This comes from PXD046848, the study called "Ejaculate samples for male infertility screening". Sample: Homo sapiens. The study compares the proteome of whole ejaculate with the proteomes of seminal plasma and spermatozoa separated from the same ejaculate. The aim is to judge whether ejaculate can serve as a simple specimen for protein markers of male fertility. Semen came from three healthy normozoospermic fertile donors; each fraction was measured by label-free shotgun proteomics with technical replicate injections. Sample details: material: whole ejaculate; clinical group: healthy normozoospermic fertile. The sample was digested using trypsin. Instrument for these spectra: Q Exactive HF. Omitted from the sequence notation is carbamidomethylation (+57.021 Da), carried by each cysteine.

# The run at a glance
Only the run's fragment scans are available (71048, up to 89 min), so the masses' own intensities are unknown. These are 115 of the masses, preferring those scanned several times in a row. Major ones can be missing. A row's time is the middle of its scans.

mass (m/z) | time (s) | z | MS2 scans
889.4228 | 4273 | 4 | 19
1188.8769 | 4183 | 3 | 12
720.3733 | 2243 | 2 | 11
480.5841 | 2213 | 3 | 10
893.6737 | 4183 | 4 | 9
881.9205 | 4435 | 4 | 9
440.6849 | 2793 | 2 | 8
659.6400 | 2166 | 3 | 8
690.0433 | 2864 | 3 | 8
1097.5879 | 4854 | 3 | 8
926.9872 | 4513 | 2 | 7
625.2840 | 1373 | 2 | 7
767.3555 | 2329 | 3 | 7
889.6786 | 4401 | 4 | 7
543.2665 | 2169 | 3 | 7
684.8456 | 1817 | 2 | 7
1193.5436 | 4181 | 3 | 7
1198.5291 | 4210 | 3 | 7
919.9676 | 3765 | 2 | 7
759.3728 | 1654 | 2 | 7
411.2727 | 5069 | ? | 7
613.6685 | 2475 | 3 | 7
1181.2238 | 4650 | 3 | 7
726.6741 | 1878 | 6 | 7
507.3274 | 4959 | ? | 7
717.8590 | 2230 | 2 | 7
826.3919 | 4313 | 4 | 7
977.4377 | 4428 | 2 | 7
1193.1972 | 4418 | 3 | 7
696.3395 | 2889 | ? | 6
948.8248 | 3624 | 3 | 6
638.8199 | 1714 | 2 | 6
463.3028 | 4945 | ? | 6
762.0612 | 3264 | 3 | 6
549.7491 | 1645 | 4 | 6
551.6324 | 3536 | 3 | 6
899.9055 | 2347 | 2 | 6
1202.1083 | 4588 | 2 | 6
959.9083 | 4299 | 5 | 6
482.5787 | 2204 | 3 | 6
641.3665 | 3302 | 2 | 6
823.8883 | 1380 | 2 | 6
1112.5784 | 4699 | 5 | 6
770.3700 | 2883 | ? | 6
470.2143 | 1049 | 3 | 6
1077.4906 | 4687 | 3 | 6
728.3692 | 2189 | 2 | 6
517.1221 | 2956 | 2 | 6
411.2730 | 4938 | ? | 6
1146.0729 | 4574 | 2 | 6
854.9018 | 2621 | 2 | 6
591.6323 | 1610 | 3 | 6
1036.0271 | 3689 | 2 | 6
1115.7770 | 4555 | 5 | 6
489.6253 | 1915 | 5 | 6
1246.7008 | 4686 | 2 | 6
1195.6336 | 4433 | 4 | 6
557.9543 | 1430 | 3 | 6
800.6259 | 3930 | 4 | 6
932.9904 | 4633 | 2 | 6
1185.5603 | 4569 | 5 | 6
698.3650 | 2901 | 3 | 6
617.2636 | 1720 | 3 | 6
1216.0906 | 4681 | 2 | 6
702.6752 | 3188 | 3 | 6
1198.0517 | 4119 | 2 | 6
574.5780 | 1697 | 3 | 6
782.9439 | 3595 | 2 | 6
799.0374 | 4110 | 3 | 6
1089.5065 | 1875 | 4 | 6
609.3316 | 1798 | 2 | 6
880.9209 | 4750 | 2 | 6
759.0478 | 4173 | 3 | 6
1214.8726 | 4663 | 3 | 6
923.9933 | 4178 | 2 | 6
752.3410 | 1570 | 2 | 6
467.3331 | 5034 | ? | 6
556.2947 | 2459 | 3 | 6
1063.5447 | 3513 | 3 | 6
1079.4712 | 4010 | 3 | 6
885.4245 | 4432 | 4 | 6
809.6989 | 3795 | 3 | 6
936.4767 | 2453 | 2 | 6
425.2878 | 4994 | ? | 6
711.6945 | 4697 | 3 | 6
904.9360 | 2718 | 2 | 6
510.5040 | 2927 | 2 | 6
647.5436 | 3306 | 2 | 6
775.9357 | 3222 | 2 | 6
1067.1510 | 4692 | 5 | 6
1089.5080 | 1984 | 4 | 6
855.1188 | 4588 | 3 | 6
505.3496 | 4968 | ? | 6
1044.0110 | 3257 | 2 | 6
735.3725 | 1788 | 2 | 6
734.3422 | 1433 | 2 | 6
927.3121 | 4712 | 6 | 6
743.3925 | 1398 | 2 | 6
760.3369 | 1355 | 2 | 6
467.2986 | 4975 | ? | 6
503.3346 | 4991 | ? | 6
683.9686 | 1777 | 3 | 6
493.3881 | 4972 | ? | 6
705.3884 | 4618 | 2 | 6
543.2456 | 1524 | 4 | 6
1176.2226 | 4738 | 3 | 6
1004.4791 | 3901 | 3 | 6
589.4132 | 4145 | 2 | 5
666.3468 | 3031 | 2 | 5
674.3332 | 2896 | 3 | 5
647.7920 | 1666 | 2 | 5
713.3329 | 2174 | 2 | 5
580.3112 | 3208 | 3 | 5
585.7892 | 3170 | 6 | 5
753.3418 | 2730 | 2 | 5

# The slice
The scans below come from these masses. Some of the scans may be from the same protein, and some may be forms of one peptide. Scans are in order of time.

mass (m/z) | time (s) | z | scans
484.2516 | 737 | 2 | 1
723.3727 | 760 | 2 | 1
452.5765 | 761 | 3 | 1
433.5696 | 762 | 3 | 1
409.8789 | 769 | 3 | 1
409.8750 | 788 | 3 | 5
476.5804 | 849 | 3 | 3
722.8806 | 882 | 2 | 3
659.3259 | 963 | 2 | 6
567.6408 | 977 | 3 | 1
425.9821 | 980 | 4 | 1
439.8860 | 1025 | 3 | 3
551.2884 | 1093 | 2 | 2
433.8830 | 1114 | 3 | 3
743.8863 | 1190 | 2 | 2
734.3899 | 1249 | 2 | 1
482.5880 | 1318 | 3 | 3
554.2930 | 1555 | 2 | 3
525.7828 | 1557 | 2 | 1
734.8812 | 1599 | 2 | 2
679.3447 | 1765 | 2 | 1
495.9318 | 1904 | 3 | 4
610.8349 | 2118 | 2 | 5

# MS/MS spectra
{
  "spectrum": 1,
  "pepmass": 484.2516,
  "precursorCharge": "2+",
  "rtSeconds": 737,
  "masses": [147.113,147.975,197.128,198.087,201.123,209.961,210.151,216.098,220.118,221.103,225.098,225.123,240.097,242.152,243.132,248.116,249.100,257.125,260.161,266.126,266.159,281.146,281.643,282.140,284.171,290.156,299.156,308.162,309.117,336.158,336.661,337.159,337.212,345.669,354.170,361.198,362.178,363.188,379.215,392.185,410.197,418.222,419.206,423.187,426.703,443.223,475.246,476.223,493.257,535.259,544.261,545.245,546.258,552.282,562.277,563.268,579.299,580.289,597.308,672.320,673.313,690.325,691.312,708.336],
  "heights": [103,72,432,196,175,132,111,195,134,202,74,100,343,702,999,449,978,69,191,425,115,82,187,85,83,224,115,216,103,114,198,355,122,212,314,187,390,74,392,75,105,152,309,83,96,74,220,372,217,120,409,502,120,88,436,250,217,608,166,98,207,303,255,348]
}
Possible identities: {"QHLGGSQQL": "confident, 98%"}
Peak identities: 260.161 y(2), 475.246 y(4), 266.126 b(2), 379.215 b(3), 493.257 b(5), 580.289 b(6), 708.336 b(7), 242.152 y(2)-18, 243.132 y(2)-17, 248.116 b(2)-18, 249.100 b(2)-17, 361.198 b(3)-18, 362.178 b(3)-17, 418.222 b(4)-18, 419.206 b(4)-17, 476.223 b(5)-17, 562.277 b(6)-18, 563.268 b(6)-17, 281.643 b(6)-18(2+), 690.325 b(7)-18, 691.312 b(7)-17, 345.669 b(7)-18(2+), 410.197 b(8)-17(2+), 198.087 int SQ-18, 216.098 int SQ, 257.125 int QQ

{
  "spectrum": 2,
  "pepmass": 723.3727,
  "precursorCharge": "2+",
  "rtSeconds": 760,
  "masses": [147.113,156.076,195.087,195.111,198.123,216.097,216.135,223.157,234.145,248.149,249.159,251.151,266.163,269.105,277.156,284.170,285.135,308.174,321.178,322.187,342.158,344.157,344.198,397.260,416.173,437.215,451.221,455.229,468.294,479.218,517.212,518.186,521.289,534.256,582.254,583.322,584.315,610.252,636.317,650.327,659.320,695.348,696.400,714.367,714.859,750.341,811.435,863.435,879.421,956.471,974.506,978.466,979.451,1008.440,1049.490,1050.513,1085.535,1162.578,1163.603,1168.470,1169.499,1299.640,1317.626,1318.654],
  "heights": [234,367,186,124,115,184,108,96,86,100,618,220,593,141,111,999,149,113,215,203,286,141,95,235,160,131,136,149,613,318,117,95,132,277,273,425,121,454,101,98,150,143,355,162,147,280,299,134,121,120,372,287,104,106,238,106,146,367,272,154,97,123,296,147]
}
Possible identities: {"KSQQYDLN(deam)ALHK": "confident, 99%"}
Peak identities: 147.113 y(1), 284.170 y(2), 397.260 y(3), 468.294 y(4), 583.322 y(5), 696.400 y(6), 811.435 y(7), 974.506 y(8), 1317.626 y(11), 659.320 y(11)(2+), 216.135 b(2), 344.198 b(3), 750.341 b(6), 863.435 b(7), 978.466 b(8), 1049.490 b(9), 1162.578 b(10), 1299.640 b(11), 650.327 b(11)(2+), 266.163 y(2)-18, 956.471 y(8)-18, 1085.535 y(9)-17, 198.123 b(2)-18, 455.229 b(4)-17, 714.367 p-18(2+), 714.859 p-17(2+), 216.097 int SQ, 223.157 int LH-28, 251.151 int LH, 322.187 int ALH, 344.157 int SQQ, 437.215 int N(deam)ALH

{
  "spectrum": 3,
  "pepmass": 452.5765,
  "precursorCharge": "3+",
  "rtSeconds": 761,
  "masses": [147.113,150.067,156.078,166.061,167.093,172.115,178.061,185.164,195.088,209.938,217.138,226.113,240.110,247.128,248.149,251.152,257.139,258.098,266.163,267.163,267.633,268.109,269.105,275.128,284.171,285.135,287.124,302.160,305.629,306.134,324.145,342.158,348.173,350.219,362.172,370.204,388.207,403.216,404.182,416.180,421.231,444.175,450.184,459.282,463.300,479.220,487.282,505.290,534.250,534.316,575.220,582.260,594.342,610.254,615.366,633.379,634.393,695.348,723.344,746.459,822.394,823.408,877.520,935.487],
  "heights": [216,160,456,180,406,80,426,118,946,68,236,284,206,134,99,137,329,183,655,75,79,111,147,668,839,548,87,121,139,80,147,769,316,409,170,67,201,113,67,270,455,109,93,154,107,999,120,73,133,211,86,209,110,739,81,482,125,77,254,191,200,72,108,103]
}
Possible identities: {"GHFHMIVIHHK": "confident, 99%"}
Peak identities: 147.113 y(1), 284.171 y(2), 421.231 y(3), 534.316 y(4), 633.379 y(5), 746.459 y(6), 877.520 y(7), 195.088 b(2), 342.158 b(3), 479.220 b(4), 240.110 b(4)(2+), 610.254 b(5), 305.629 b(5)(2+), 723.344 b(6), 362.172 b(6)(2+), 822.394 b(7), 935.487 b(8), 403.216 y(3)-18, 324.145 b(3)-18, 167.093 a(2), 582.260 a(5), 695.348 a(6), 251.152 int IH, 257.139 int HF-28, 269.105 int HM, 285.135 int HF, 350.219 int VIH, 388.207 int IHH, 463.300 int IVIH

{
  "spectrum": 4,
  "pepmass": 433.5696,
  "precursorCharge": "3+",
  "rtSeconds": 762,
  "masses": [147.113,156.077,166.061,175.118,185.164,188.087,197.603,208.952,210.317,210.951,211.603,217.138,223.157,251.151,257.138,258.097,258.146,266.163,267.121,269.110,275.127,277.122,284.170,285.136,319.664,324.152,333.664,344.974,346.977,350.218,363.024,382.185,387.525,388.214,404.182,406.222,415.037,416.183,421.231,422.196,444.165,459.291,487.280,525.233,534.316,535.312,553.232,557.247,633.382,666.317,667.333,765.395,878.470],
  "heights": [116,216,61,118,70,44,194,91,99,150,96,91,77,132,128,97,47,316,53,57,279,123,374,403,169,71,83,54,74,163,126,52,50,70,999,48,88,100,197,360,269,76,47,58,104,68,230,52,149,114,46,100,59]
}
Compared with scan 3, this peptide measures about 57.02 Da lighter. The peaks in common include scan 3's y(1), y(2), y(3), y(4) and y(5). Moved by the same mass, divided by the ion's charge: scan 3's b(3) to 285.136 (b(2) here), b(4) to 422.196 (b(3) here), b(4)(2+) to 211.603 (b(3)(2+) here), b(5) to 553.232 (b(4) here), b(5)(2+) to 277.122 (b(4)(2+) here).
Possible identities: {"HFHMIVIHHK": "confident, 99%"}
Peak identities: 147.113 y(1), 284.170 y(2), 421.231 y(3), 534.316 y(4), 633.382 y(5), 285.136 b(2), 422.196 b(3), 211.603 b(3)(2+), 553.232 b(4), 277.122 b(4)(2+), 666.317 b(5), 333.664 b(5)(2+), 765.395 b(6), 878.470 b(7), 266.163 y(2)-18, 267.121 b(2)-18, 404.182 b(3)-18, 257.138 a(2), 223.157 int IH-28, 251.151 int IH, 275.127 int HH, 350.218 int VIH, 487.280 int VIHH

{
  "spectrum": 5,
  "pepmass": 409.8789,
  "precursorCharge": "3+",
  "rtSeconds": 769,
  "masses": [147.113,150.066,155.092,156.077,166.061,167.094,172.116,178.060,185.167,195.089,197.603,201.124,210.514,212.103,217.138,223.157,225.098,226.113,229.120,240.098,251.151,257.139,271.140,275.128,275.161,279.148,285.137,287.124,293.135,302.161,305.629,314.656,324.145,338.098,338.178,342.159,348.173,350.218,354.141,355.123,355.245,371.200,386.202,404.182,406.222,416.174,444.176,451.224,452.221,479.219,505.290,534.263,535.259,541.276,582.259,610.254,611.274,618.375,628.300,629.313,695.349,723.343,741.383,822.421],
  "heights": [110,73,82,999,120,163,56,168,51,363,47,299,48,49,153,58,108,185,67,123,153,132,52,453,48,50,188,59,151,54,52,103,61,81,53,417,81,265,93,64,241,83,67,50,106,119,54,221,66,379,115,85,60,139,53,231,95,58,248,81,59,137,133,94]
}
Against scan 3, this peptide measures about 128.09 Da lighter. Recurring here: that scan's b(2), b(3), b(4), b(5), b(5)(2+) and b(6). Moved by the same mass: that scan's y(2) to 156.077 (y(1) here), y(3) to 293.135 (y(2) here), y(4) to 406.222 (y(3) here), y(5) to 505.290 (y(4) here), y(6) to 618.375 (y(5) here).
Possible identities: {"GHFHMIVIHH": "confident, 99%"}
Peak identities: 156.077 y(1), 293.135 y(2), 406.222 y(3), 505.290 y(4), 618.375 y(5), 195.089 b(2), 342.159 b(3), 479.219 b(4), 610.254 b(5), 305.629 b(5)(2+), 723.343 b(6), 822.421 b(7), 275.128 y(2)-18, 324.145 b(3)-18, 167.094 a(2), 451.224 a(4), 695.349 a(6), 350.218 int VIH

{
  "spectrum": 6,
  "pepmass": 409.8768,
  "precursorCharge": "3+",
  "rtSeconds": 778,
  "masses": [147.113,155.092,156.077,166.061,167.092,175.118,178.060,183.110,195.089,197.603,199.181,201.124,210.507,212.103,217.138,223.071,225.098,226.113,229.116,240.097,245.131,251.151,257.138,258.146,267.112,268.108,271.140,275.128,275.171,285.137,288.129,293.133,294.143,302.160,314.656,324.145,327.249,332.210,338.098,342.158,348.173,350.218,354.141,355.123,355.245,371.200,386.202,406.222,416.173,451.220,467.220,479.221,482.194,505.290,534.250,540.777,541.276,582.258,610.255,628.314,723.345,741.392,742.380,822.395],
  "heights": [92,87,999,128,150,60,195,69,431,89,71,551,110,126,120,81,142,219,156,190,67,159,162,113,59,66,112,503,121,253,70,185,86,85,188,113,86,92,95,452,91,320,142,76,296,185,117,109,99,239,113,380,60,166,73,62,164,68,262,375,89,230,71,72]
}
Same precursor as scan 5 and at about the same time. Shared peaks include scan 5's b(3), b(4), b(5), b(6), y(1), y(2), y(3) and y(4).
Possible identities: {"GHFHMIVIHH": "confident, 99%"}
Peak identities: 156.077 y(1), 293.133 y(2), 406.222 y(3), 505.290 y(4), 195.089 b(2), 342.158 b(3), 479.221 b(4), 610.255 b(5), 723.345 b(6), 822.395 b(7), 275.128 y(2)-18, 324.145 b(3)-18, 167.092 a(2), 451.220 a(4), 350.218 int VIH

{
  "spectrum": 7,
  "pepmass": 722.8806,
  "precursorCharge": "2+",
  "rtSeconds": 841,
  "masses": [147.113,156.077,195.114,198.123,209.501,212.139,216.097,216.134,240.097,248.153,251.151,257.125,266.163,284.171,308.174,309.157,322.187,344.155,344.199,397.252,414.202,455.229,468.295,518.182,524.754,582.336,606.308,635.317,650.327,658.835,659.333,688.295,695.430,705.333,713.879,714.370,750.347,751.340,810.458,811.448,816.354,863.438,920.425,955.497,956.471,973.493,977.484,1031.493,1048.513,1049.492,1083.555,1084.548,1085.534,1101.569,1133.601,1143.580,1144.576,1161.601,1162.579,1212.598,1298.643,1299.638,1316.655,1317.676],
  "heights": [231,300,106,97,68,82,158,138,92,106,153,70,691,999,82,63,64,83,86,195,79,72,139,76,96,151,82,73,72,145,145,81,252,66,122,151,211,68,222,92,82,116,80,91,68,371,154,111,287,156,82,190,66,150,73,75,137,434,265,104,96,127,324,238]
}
Relative to scan 2, this peptide measures about 0.98 Da lighter. The peaks in common include that scan's b(2), b(3), b(6), b(7), y(1), y(2), y(3) and y(4). Shifted by that mass: that scan's b(8) to 977.484, b(9) to 1048.513, b(10) to 1161.601, b(11) to 1298.643, y(5) to 582.336.
Possible identities: {"KSQQYDLNALHK": "confident, 99%"}
Peak identities: 147.113 y(1), 284.171 y(2), 397.252 y(3), 468.295 y(4), 582.336 y(5), 695.430 y(6), 810.458 y(7), 973.493 y(8), 1101.569 y(9), 1316.655 y(11), 658.835 y(11)(2+), 216.134 b(2), 344.199 b(3), 635.317 b(5), 750.347 b(6), 863.438 b(7), 977.484 b(8), 1048.513 b(9), 524.754 b(9)(2+), 1161.601 b(10), 1298.643 b(11), 266.163 y(2)-18, 955.497 y(8)-18, 956.471 y(8)-17, 1083.555 y(9)-18, 1084.548 y(9)-17, 1212.598 y(10)-17, 606.308 y(10)-18(2+), 1299.638 y(11)-17, 650.327 y(11)-17(2+), 198.123 b(2)-18, 455.229 b(4)-17, 1031.493 b(9)-17, 1143.580 b(10)-18, 1144.576 b(10)-17, 1133.601 a(10), 713.879 p-18(2+), 714.370 p-17(2+), 216.097 int SQ, 251.151 int LH, 257.125 int QQ, 322.187 int ALH, 344.155 int SQQ, 414.202 int DLNA, 659.333 y(11)(2+) 13C

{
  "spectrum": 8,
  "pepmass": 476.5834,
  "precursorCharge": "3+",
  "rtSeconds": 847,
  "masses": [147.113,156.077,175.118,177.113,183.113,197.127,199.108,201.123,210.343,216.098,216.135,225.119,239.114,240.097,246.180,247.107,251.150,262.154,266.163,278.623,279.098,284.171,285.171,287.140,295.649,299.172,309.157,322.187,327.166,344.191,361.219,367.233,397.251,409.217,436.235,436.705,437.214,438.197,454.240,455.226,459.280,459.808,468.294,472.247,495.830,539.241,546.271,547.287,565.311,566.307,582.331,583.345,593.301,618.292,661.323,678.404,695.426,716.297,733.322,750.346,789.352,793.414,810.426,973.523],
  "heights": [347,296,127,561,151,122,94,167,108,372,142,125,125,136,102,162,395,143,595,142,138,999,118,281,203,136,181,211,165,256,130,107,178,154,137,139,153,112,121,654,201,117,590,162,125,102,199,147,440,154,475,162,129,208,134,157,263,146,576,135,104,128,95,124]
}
Against scan 7, this peptide measures about 17.02 Da lighter. The peaks in common include that scan's b(2), y(1), y(2), y(3), y(4), y(5) and y(6). Shifted by that mass: scan 7's b(5) to 618.292, b(6) to 733.322.
Possible identities: {"KSQ(-nh3)QYDLNALHK": "possible, 50%", "KSQQ(-nh3)YDLNALHK": "unlikely, 25%"}
The peaks do not settle the modification site.
Peak identities (first sequence): 147.113 y(1), 284.171 y(2), 397.251 y(3), 468.294 y(4), 582.331 y(5), 695.426 y(6), 973.523 y(8), 216.135 b(2), 327.166 b(3), 455.226 b(4), 618.292 b(5), 733.322 b(6), 266.163 y(2)-18, 565.311 y(5)-17, 678.404 y(6)-17, 793.414 y(7)-17, 199.108 b(2)-17, 309.157 b(3)-18, 437.214 b(4)-18, 438.197 b(4)-17, 716.297 b(6)-17, 299.172 a(3), 240.097 int Q(-nh3)Q, 251.150 int LH, 279.098 int YD, 322.187 int ALH

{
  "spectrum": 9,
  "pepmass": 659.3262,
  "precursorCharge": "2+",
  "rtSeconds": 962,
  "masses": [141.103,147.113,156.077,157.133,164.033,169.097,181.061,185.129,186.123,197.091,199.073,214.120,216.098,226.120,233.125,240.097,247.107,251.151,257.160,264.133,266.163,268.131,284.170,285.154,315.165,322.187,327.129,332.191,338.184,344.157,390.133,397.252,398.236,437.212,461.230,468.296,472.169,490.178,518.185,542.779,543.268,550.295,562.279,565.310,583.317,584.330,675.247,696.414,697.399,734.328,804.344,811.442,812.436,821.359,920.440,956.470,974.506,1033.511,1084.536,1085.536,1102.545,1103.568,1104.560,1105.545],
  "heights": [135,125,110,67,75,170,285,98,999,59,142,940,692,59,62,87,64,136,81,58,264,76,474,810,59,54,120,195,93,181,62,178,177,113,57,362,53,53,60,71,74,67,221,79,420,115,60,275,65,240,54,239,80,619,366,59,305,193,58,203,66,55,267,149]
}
Relative to scan 2, this peptide measures about 128.09 Da lighter. The peaks in common include scan 2's y(1), y(2), y(3), y(4), y(5), y(6), y(7) and y(8). Shifted by that mass: scan 2's b(3) to 216.098 (b(2) here).
Possible identities: {"SQQYDLN(deam)ALHK": "confident, 99%"}
Peak identities: 147.113 y(1), 284.170 y(2), 397.252 y(3), 468.296 y(4), 583.317 y(5), 696.414 y(6), 811.442 y(7), 974.506 y(8), 1102.545 y(9), 216.098 b(2), 344.157 b(3), 266.163 y(2)-18, 956.470 y(8)-18, 1084.536 y(9)-18, 1085.536 y(9)-17, 542.779 y(9)-18(2+), 543.268 y(9)-17(2+), 199.073 b(2)-17, 327.129 b(3)-17, 322.187 int ALH, 437.212 int N(deam)ALH

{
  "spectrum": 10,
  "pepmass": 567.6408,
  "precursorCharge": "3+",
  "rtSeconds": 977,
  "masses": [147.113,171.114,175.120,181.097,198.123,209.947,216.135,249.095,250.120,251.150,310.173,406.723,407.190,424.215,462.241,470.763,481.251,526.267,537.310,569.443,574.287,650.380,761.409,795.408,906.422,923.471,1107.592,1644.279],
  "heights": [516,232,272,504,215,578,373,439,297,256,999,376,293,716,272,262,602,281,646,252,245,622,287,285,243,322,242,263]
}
Possible identities: {"SKQHLGGSQQLLNYK": "confident, 99%"}
Peak identities: 147.113 y(1), 310.173 y(2), 424.215 y(3), 537.310 y(4), 650.380 y(5), 1107.592 y(10), 216.135 b(2), 481.251 b(4), 795.408 b(8), 923.471 b(9), 462.241 b(9)(2+), 526.267 b(10)(2+), 407.190 y(3)-17, 761.409 y(6)-17, 198.123 b(2)-18, 574.287 b(11)-17(2+), 171.114 int LG, 251.150 int HL

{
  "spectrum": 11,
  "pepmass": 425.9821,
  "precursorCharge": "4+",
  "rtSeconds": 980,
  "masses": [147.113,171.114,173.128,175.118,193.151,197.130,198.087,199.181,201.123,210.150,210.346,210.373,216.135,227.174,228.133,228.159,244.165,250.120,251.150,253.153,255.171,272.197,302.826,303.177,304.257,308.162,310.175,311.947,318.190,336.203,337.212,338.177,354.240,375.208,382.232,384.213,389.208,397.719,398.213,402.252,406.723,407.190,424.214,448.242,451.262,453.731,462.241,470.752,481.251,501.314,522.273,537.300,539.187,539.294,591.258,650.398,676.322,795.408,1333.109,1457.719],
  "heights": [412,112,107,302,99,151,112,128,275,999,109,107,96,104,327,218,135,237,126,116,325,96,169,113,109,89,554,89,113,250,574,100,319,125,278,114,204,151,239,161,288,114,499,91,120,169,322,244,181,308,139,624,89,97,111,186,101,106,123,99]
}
Same neutral mass as scan 10, in a different charge state and at about the same time. Recurring here: scan 10's b(2), b(4), b(8), b(9)(2+), y(1), y(2), y(3) and y(4).
Possible identities: {"SKQHLGGSQQLLNYK": "confident, 99%"}
Peak identities: 147.113 y(1), 310.175 y(2), 424.214 y(3), 537.300 y(4), 650.398 y(5), 216.135 b(2), 481.251 b(4), 795.408 b(8), 398.213 b(8)(2+), 462.241 b(9)(2+), 407.190 y(3)-17, 389.208 b(8)-18(2+), 453.731 b(9)-17(2+), 228.133 int LGG

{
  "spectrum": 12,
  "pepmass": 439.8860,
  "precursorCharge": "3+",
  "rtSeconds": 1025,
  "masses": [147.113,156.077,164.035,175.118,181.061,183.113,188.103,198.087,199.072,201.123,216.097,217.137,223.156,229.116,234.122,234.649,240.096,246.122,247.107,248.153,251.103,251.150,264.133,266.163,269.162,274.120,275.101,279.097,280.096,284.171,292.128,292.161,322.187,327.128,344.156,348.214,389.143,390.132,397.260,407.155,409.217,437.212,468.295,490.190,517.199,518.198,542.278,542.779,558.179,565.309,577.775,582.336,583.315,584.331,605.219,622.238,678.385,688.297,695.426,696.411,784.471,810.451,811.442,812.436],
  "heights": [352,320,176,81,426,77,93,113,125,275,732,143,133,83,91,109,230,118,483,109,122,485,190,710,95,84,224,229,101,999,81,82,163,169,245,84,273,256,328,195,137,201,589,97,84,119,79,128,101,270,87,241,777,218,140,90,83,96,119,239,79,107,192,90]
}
Same neutral mass as scan 9, in a different charge state. Recurring here: scan 9's b(3), y(1), y(2), y(3), y(4), y(5), y(6) and y(7).
Possible identities: {"SQQYDLN(deam)ALHK": "probable, 90%"}
Peak identities: 147.113 y(1), 284.171 y(2), 397.260 y(3), 468.295 y(4), 234.649 y(4)(2+), 583.315 y(5), 292.161 y(5)(2+), 696.411 y(6), 811.442 y(7), 216.097 b(2), 344.156 b(3), 622.238 b(5), 266.163 y(2)-18, 542.779 y(9)-18(2+), 198.087 b(2)-18, 199.072 b(2)-17, 327.128 b(3)-17, 490.190 b(4)-17, 605.219 b(5)-17, 188.103 a(2), 201.123 int DL-28, 223.156 int LH-28, 229.116 int DL, 251.103 int YD-28, 251.150 int LH, 264.133 int QY-28, 279.097 int YD, 292.128 int QY, 322.187 int ALH, 407.155 int QYD, 437.212 int N(deam)ALH

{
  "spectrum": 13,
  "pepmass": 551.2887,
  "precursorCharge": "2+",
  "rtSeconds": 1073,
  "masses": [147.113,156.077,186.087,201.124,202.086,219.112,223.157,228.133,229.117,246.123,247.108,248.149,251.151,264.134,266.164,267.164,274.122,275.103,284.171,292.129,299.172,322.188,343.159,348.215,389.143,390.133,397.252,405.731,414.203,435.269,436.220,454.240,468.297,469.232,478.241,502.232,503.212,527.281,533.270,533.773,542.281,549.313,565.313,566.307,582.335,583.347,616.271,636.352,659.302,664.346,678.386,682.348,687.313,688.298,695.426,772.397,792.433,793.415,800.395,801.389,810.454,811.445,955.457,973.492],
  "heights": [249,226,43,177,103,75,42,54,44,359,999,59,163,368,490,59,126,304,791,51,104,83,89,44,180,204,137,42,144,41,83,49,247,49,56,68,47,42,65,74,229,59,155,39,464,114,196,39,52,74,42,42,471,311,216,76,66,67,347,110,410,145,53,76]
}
Relative to scan 7, the neutral mass is about 343.18 Da lighter. Recurring here: scan 7's y(1), y(2), y(3), y(4), y(5), y(6), y(7) and y(8). Moved by the same mass: that scan's b(5) to 292.129 (b(2) here), b(11) to 955.457 (b(8) here).
Possible identities: {"QYDLNALHK": "confident, 99%"}
Peak identities: 147.113 y(1), 284.171 y(2), 397.252 y(3), 468.297 y(4), 582.335 y(5), 695.426 y(6), 348.215 y(6)(2+), 810.454 y(7), 405.731 y(7)(2+), 973.492 y(8), 292.129 b(2), 955.457 b(8), 478.241 b(8)(2+), 266.164 y(2)-18, 565.313 y(5)-17, 678.386 y(6)-17, 792.433 y(7)-18, 793.415 y(7)-17, 274.122 b(2)-18, 275.103 b(2)-17, 389.143 b(3)-18, 390.133 b(3)-17, 502.232 b(4)-18, 503.212 b(4)-17, 616.271 b(5)-18, 687.313 b(6)-18, 688.298 b(6)-17, 800.395 b(7)-18, 801.389 b(7)-17, 469.232 b(8)-18(2+), 264.134 a(2), 542.281 p-18(2+), 186.087 int NA, 201.124 int DL-28, 223.157 int LH-28, 228.133 int LN, 229.117 int DL, 251.151 int LH, 299.172 int LNA, 322.188 int ALH

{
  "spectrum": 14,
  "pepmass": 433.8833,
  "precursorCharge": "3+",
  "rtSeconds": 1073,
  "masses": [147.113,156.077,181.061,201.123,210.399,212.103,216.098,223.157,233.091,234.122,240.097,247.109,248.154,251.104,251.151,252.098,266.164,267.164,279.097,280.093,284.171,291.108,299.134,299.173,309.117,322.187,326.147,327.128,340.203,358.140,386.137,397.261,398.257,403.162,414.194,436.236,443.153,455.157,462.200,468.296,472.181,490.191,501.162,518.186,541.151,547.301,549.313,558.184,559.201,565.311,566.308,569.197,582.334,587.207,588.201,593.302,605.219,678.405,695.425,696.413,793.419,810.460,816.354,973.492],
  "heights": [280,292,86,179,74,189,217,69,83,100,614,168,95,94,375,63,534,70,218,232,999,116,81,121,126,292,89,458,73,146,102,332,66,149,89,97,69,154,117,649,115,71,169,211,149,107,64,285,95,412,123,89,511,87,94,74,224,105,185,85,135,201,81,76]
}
Against scan 12, this peptide measures about 18.01 Da lighter. Recurring here: that scan's b(2), y(1), y(2), y(3) and y(4).
Possible identities: {"SQQ(-nh3)YDLNALHK": "likely, 65%", "SQ(-nh3)QYDLNALHK": "unlikely, 10%"}
The peaks do not settle the modification site.
Peak identities (first sequence): 147.113 y(1), 284.171 y(2), 397.261 y(3), 468.296 y(4), 582.334 y(5), 695.425 y(6), 810.460 y(7), 973.492 y(8), 216.098 b(2), 327.128 b(3), 490.191 b(4), 605.219 b(5), 565.311 y(5)-17, 678.405 y(6)-17, 793.419 y(7)-17, 309.117 b(3)-18, 472.181 b(4)-18, 587.207 b(5)-18, 588.201 b(5)-17, 299.134 a(3), 462.200 a(4), 212.103 int QQ(-nh3)-28, 223.157 int LH-28, 240.097 int QQ(-nh3), 251.104 int YD-28, 251.151 int LH, 279.097 int YD, 299.173 int LNA, 322.187 int ALH, 403.162 int QQ(-nh3)Y, 518.186 int QQ(-nh3)YD

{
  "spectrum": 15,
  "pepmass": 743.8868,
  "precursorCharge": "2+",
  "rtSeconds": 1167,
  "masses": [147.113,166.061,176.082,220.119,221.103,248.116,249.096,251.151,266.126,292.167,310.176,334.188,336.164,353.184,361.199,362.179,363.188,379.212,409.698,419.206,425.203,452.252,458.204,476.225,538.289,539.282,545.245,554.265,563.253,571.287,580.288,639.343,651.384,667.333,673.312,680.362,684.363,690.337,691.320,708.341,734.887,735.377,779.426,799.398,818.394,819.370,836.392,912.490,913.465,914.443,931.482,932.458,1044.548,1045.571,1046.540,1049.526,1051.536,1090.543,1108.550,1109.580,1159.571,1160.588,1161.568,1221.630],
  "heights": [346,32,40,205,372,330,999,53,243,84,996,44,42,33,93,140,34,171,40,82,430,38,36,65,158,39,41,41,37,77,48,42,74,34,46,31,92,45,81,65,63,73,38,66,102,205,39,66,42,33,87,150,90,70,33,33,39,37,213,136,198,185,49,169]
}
Compared with scan 1, this peptide measures about 519.27 Da heavier. Recurring here: that scan's b(2), b(3), b(6) and b(7). Moved by the same mass: that scan's y(2) to 779.426 (y(6) here).
Possible identities: {"QHLGGSQQLLN(deam)YK": "confident, 99%"}
Peak identities: 147.113 y(1), 310.176 y(2), 425.203 y(3), 538.289 y(4), 779.426 y(6), 1051.536 y(9), 1108.550 y(10), 1221.630 y(11), 266.126 b(2), 379.212 b(3), 580.288 b(6), 708.341 b(7), 836.392 b(8), 292.167 y(2)-18, 1090.543 y(10)-18, 248.116 b(2)-18, 249.096 b(2)-17, 361.199 b(3)-18, 362.179 b(3)-17, 419.206 b(4)-17, 476.225 b(5)-17, 563.253 b(6)-17, 690.337 b(7)-18, 691.320 b(7)-17, 818.394 b(8)-18, 819.370 b(8)-17, 409.698 b(8)-18(2+), 931.482 b(9)-18, 932.458 b(9)-17, 1044.548 b(10)-18, 1159.571 b(11)-18, 1160.588 b(11)-17, 734.887 p-18(2+), 735.377 p-17(2+), 251.151 int HL

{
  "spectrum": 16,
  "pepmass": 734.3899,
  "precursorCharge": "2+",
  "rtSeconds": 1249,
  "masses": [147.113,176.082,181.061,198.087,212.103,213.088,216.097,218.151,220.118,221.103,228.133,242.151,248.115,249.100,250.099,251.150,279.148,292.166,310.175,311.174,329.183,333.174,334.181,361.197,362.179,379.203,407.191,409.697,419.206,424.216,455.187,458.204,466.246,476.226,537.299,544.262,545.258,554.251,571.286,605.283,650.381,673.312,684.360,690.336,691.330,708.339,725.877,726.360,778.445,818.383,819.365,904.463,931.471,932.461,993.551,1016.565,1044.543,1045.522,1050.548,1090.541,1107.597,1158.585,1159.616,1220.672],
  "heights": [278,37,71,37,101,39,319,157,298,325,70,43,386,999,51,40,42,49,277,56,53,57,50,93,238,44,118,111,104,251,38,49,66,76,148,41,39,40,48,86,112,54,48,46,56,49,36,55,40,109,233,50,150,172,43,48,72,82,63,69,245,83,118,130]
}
Possible identities: no reliable match

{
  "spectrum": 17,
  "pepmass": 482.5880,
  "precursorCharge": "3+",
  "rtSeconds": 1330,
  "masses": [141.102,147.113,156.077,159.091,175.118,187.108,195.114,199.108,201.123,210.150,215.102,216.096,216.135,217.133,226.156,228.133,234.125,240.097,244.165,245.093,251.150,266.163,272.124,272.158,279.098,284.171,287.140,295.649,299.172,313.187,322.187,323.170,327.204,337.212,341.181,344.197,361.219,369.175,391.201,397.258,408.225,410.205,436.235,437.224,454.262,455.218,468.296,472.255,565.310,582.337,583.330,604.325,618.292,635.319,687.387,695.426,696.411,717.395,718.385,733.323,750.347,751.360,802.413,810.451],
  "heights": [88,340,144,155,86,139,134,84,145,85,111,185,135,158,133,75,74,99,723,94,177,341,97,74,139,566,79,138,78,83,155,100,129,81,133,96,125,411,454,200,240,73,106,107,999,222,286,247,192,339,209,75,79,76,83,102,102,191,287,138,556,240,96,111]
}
Possible identities: {"KSQQYDLNALHK with an M+1 precursor": "probable, 90%"}
Peak identities: 147.113 y(1), 284.171 y(2), 397.258 y(3), 468.296 y(4), 582.337 y(5), 695.426 y(6), 810.451 y(7), 216.135 b(2), 344.197 b(3), 472.255 b(4), 635.319 b(5), 750.347 b(6), 266.163 y(2)-18, 565.310 y(5)-17, 199.108 b(2)-17, 618.292 b(5)-17, 733.323 b(6)-17, 299.172 int LNA, 322.187 int ALH, 436.235 int NALH

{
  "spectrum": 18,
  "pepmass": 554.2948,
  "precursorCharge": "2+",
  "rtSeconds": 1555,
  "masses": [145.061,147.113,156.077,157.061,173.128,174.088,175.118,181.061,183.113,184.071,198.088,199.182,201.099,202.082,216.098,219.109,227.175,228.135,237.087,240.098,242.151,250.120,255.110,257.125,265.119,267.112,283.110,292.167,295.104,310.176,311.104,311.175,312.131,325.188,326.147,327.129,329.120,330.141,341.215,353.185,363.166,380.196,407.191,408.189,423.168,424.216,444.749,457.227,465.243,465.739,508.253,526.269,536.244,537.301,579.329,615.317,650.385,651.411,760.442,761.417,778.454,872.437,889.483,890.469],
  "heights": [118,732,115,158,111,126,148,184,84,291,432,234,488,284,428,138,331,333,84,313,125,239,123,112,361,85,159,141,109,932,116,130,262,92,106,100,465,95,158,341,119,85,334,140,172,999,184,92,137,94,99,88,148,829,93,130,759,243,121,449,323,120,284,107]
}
Against scan 11, the neutral mass is about 593.32 Da lighter. Shared peaks include that scan's y(1), y(2), y(3), y(4) and y(5). Shifted by that mass: that scan's b(8) to 202.082 (b(3) here).
Possible identities: {"GGSQQLLNYK": "confident, 99%"}
Peak identities: 147.113 y(1), 310.176 y(2), 424.216 y(3), 537.301 y(4), 650.385 y(5), 778.454 y(6), 202.082 b(3), 330.141 b(4), 292.167 y(2)-18, 407.191 y(3)-17, 761.417 y(6)-17, 889.483 y(7)-17, 184.071 b(3)-18, 312.131 b(4)-18, 174.088 a(3), 145.061 int GS, 198.088 int SQ-18, 199.182 int LL-28, 216.098 int SQ, 227.175 int LL, 228.135 int LN, 242.151 int QL, 257.125 int QQ, 341.215 int LLN

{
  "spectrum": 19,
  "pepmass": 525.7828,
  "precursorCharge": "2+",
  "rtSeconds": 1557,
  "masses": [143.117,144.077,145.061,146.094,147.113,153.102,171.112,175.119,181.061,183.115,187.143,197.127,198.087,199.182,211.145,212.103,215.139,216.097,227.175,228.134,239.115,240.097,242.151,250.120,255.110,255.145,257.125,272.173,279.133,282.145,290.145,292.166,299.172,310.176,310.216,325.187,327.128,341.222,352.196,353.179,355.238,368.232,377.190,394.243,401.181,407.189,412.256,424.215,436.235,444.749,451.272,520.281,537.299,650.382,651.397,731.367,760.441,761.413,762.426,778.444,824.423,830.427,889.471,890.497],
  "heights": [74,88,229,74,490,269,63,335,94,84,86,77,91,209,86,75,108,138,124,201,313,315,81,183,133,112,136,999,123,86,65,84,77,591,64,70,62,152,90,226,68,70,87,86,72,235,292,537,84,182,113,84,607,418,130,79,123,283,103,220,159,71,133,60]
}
Against scan 18, the neutral mass is about 57.02 Da lighter. The peaks in common include scan 18's y(1), y(2), y(3), y(4), y(5) and y(6). Moved by the same mass: that scan's b(3) to 145.061 (b(2) here).
Possible identities: {"GSQQLLNYK": "confident, 99%"}
Peak identities: 147.113 y(1), 310.176 y(2), 424.215 y(3), 537.299 y(4), 650.382 y(5), 778.444 y(6), 145.061 b(2), 401.181 b(4), 292.166 y(2)-18, 407.189 y(3)-17, 520.281 y(4)-17, 761.413 y(6)-17, 889.471 y(7)-17, 255.110 b(3)-18

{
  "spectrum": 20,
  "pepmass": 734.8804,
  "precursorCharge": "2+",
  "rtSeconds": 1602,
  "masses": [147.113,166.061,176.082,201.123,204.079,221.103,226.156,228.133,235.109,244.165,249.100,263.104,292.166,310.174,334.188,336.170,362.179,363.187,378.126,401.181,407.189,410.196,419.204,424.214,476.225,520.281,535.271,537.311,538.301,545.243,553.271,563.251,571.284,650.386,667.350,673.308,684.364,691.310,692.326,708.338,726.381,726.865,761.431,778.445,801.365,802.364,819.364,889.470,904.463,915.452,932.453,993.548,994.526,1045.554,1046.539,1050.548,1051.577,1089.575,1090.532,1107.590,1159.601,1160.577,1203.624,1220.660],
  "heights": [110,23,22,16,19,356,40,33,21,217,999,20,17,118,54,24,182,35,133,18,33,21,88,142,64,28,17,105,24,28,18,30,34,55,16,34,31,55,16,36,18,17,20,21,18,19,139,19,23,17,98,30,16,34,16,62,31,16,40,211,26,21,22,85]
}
Against scan 11, this peptide measures about 232.15 Da lighter. The peaks in common include scan 11's y(1), y(2), y(3), y(4) and y(5). Moved by the same mass: scan 11's b(4) to 249.100 (b(2) here), b(8) to 563.251 (b(6) here).
Possible identities: {"(pyro)-QHLGGSQQLLNYK": "confident, 99%"}
Peak identities: 147.113 y(1), 310.174 y(2), 424.214 y(3), 537.311 y(4), 650.386 y(5), 778.445 y(6), 993.548 y(8), 1050.548 y(9), 1107.590 y(10), 1220.660 y(11), 249.100 b(2), 362.179 b(3), 419.204 b(4), 476.225 b(5), 563.251 b(6), 691.310 b(7), 819.364 b(8), 410.196 b(8)(2+), 932.453 b(9), 1045.554 b(10), 1159.601 b(11), 292.166 y(2)-18, 407.189 y(3)-17, 520.281 y(4)-17, 761.431 y(6)-17, 889.470 y(7)-17, 1089.575 y(10)-18, 1090.532 y(10)-17, 1203.624 y(11)-17, 545.243 b(6)-18, 673.308 b(7)-18, 801.365 b(8)-18, 401.181 b(8)-18(2+), 571.284 b(11)-18(2+), 221.103 a(2), 334.188 a(3), 904.463 a(9), 726.381 p-17(2+), 228.133 int LN

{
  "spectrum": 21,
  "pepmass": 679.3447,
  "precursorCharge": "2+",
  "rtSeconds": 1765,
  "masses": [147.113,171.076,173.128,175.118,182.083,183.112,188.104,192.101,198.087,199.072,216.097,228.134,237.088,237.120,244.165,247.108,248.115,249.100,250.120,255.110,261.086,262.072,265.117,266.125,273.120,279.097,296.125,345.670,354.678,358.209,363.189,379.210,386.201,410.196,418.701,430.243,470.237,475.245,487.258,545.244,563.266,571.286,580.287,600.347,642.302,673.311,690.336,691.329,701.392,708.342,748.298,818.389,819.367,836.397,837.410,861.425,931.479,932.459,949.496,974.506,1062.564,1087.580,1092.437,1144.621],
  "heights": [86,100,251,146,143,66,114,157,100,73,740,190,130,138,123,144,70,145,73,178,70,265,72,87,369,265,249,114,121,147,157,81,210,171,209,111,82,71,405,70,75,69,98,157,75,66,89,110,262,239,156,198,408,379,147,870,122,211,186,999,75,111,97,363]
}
Compared with scan 1, this peptide measures about 390.19 Da heavier. Recurring here: scan 1's b(2), b(3), b(6) and b(7).
Possible identities: {"QHLGGSQQLLNY": "confident, 99%"}
Peak identities: 182.083 y(1), 296.125 y(2), 266.125 b(2), 379.210 b(3), 580.287 b(6), 708.342 b(7), 354.678 b(7)(2+), 836.397 b(8), 418.701 b(8)(2+), 949.496 b(9), 475.245 b(9)(2+), 1062.564 b(10), 279.097 y(2)-17, 248.115 b(2)-18, 249.100 b(2)-17, 563.266 b(6)-17, 690.336 b(7)-18, 691.329 b(7)-17, 345.670 b(7)-18(2+), 818.389 b(8)-18, 819.367 b(8)-17, 410.196 b(8)-17(2+), 931.479 b(9)-18, 932.459 b(9)-17, 228.134 int LGG, 255.110 int GSQ-18, 273.120 int GSQ

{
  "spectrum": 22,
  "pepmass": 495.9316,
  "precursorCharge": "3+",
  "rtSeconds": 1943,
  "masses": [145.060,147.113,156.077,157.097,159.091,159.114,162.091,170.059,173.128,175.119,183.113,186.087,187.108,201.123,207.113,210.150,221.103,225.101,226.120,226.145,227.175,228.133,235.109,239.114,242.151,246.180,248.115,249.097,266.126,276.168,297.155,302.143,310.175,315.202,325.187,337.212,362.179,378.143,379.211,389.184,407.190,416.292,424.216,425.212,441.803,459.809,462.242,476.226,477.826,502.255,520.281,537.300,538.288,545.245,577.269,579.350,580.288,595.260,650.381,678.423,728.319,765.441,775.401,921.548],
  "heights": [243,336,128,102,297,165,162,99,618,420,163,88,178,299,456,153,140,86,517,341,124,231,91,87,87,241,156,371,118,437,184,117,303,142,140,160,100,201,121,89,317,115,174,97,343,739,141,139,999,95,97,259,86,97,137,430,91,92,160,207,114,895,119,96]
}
Compared with scan 15, the neutral mass is about 0.99 Da lighter. Recurring here: that scan's b(2), b(3), b(6), y(1) and y(2). Moved by the same mass: scan 15's y(3) to 424.216, y(4) to 537.300.
Possible identities: {"QHLGGSQQLLNYK": "confident, 99%"}
Peak identities: 147.113 y(1), 310.175 y(2), 424.216 y(3), 537.300 y(4), 650.381 y(5), 266.126 b(2), 379.211 b(3), 580.288 b(6), 407.190 y(3)-17, 520.281 y(4)-17, 248.115 b(2)-18, 249.097 b(2)-17, 362.179 b(3)-17, 476.226 b(5)-17

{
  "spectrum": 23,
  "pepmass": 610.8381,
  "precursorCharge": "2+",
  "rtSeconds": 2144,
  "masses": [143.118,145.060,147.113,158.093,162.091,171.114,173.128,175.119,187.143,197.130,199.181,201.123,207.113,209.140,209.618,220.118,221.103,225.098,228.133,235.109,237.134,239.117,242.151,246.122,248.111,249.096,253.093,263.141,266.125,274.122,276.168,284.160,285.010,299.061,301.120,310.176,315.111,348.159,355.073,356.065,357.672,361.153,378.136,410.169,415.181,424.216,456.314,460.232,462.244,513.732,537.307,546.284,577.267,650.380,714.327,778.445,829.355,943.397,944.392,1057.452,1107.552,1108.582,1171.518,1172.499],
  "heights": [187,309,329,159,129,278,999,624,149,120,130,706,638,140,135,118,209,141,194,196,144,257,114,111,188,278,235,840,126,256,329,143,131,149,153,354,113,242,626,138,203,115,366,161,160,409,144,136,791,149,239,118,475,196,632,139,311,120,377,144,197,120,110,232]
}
Against scan 18, this peptide measures about 113.09 Da heavier. Recurring here: that scan's y(1), y(2), y(3), y(4), y(5) and y(6).
Possible identities: {"LGGSQQLLNYK": "probable, 90%"}
Peak identities: 147.113 y(1), 310.176 y(2), 424.216 y(3), 537.307 y(4), 650.380 y(5), 778.445 y(6), 171.114 b(2), 228.133 b(3), 143.118 a(2)

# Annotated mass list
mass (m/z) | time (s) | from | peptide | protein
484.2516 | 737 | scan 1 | QHLGGSQQL | SEMG2
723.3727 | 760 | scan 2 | KSQQYDLN(deam)ALHK | SEMG2 (or a close relative)
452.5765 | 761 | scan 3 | GHFHMIVIHHK | SEMG2
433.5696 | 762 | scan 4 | HFHMIVIHHK | SEMG2
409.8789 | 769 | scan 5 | GHFHMIVIHH | SEMG2
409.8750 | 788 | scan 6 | GHFHMIVIHH | SEMG2
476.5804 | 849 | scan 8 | KSQ(-nh3)QYDLNALHK (uncertain) | SEMG2 (or a close relative), if the peptide is right
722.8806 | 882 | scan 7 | KSQQYDLNALHK | SEMG2 (or a close relative)
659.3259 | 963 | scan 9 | SQQYDLN(deam)ALHK | SEMG2 (or a close relative)
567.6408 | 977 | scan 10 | SKQHLGGSQQLLNYK | SEMG2
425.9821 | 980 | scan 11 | SKQHLGGSQQLLNYK | SEMG2
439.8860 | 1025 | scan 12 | SQQYDLN(deam)ALHK | SEMG2 (or a close relative)
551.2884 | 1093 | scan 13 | QYDLNALHK | SEMG2 (or a close relative)
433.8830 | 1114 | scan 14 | SQQ(-nh3)YDLNALHK (uncertain) | SEMG2 (or a close relative), if the peptide is right
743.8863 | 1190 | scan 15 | QHLGGSQQLLN(deam)YK | SEMG2
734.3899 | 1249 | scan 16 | no label | -
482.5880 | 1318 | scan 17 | KSQQYDLNALHK with an M+1 precursor | SEMG2 (or a close relative)
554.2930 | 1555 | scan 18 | GGSQQLLNYK | SEMG2
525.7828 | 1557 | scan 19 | GSQQLLNYK | SEMG2
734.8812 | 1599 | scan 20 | (pyro)-QHLGGSQQLLNYK | SEMG2
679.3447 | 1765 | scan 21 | QHLGGSQQLLNY | SEMG2
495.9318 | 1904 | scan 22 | QHLGGSQQLLNYK | SEMG2
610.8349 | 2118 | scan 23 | LGGSQQLLNYK | SEMG2

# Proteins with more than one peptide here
- Scans 1, 2, 3, 4, 5, 6, 7, 9, 10, 11, 12, 13, 15, 17, 18, 19, 20, 21, 22 and 23: 13 peptides of Semenogelin-2 (SEMG2, Q02383). These scans cover residues 81-92, 96-110 and 121-131 of its 582 residues. 3 of the peptides could also come from a close relative. Scans 8 and 14 may belong here too.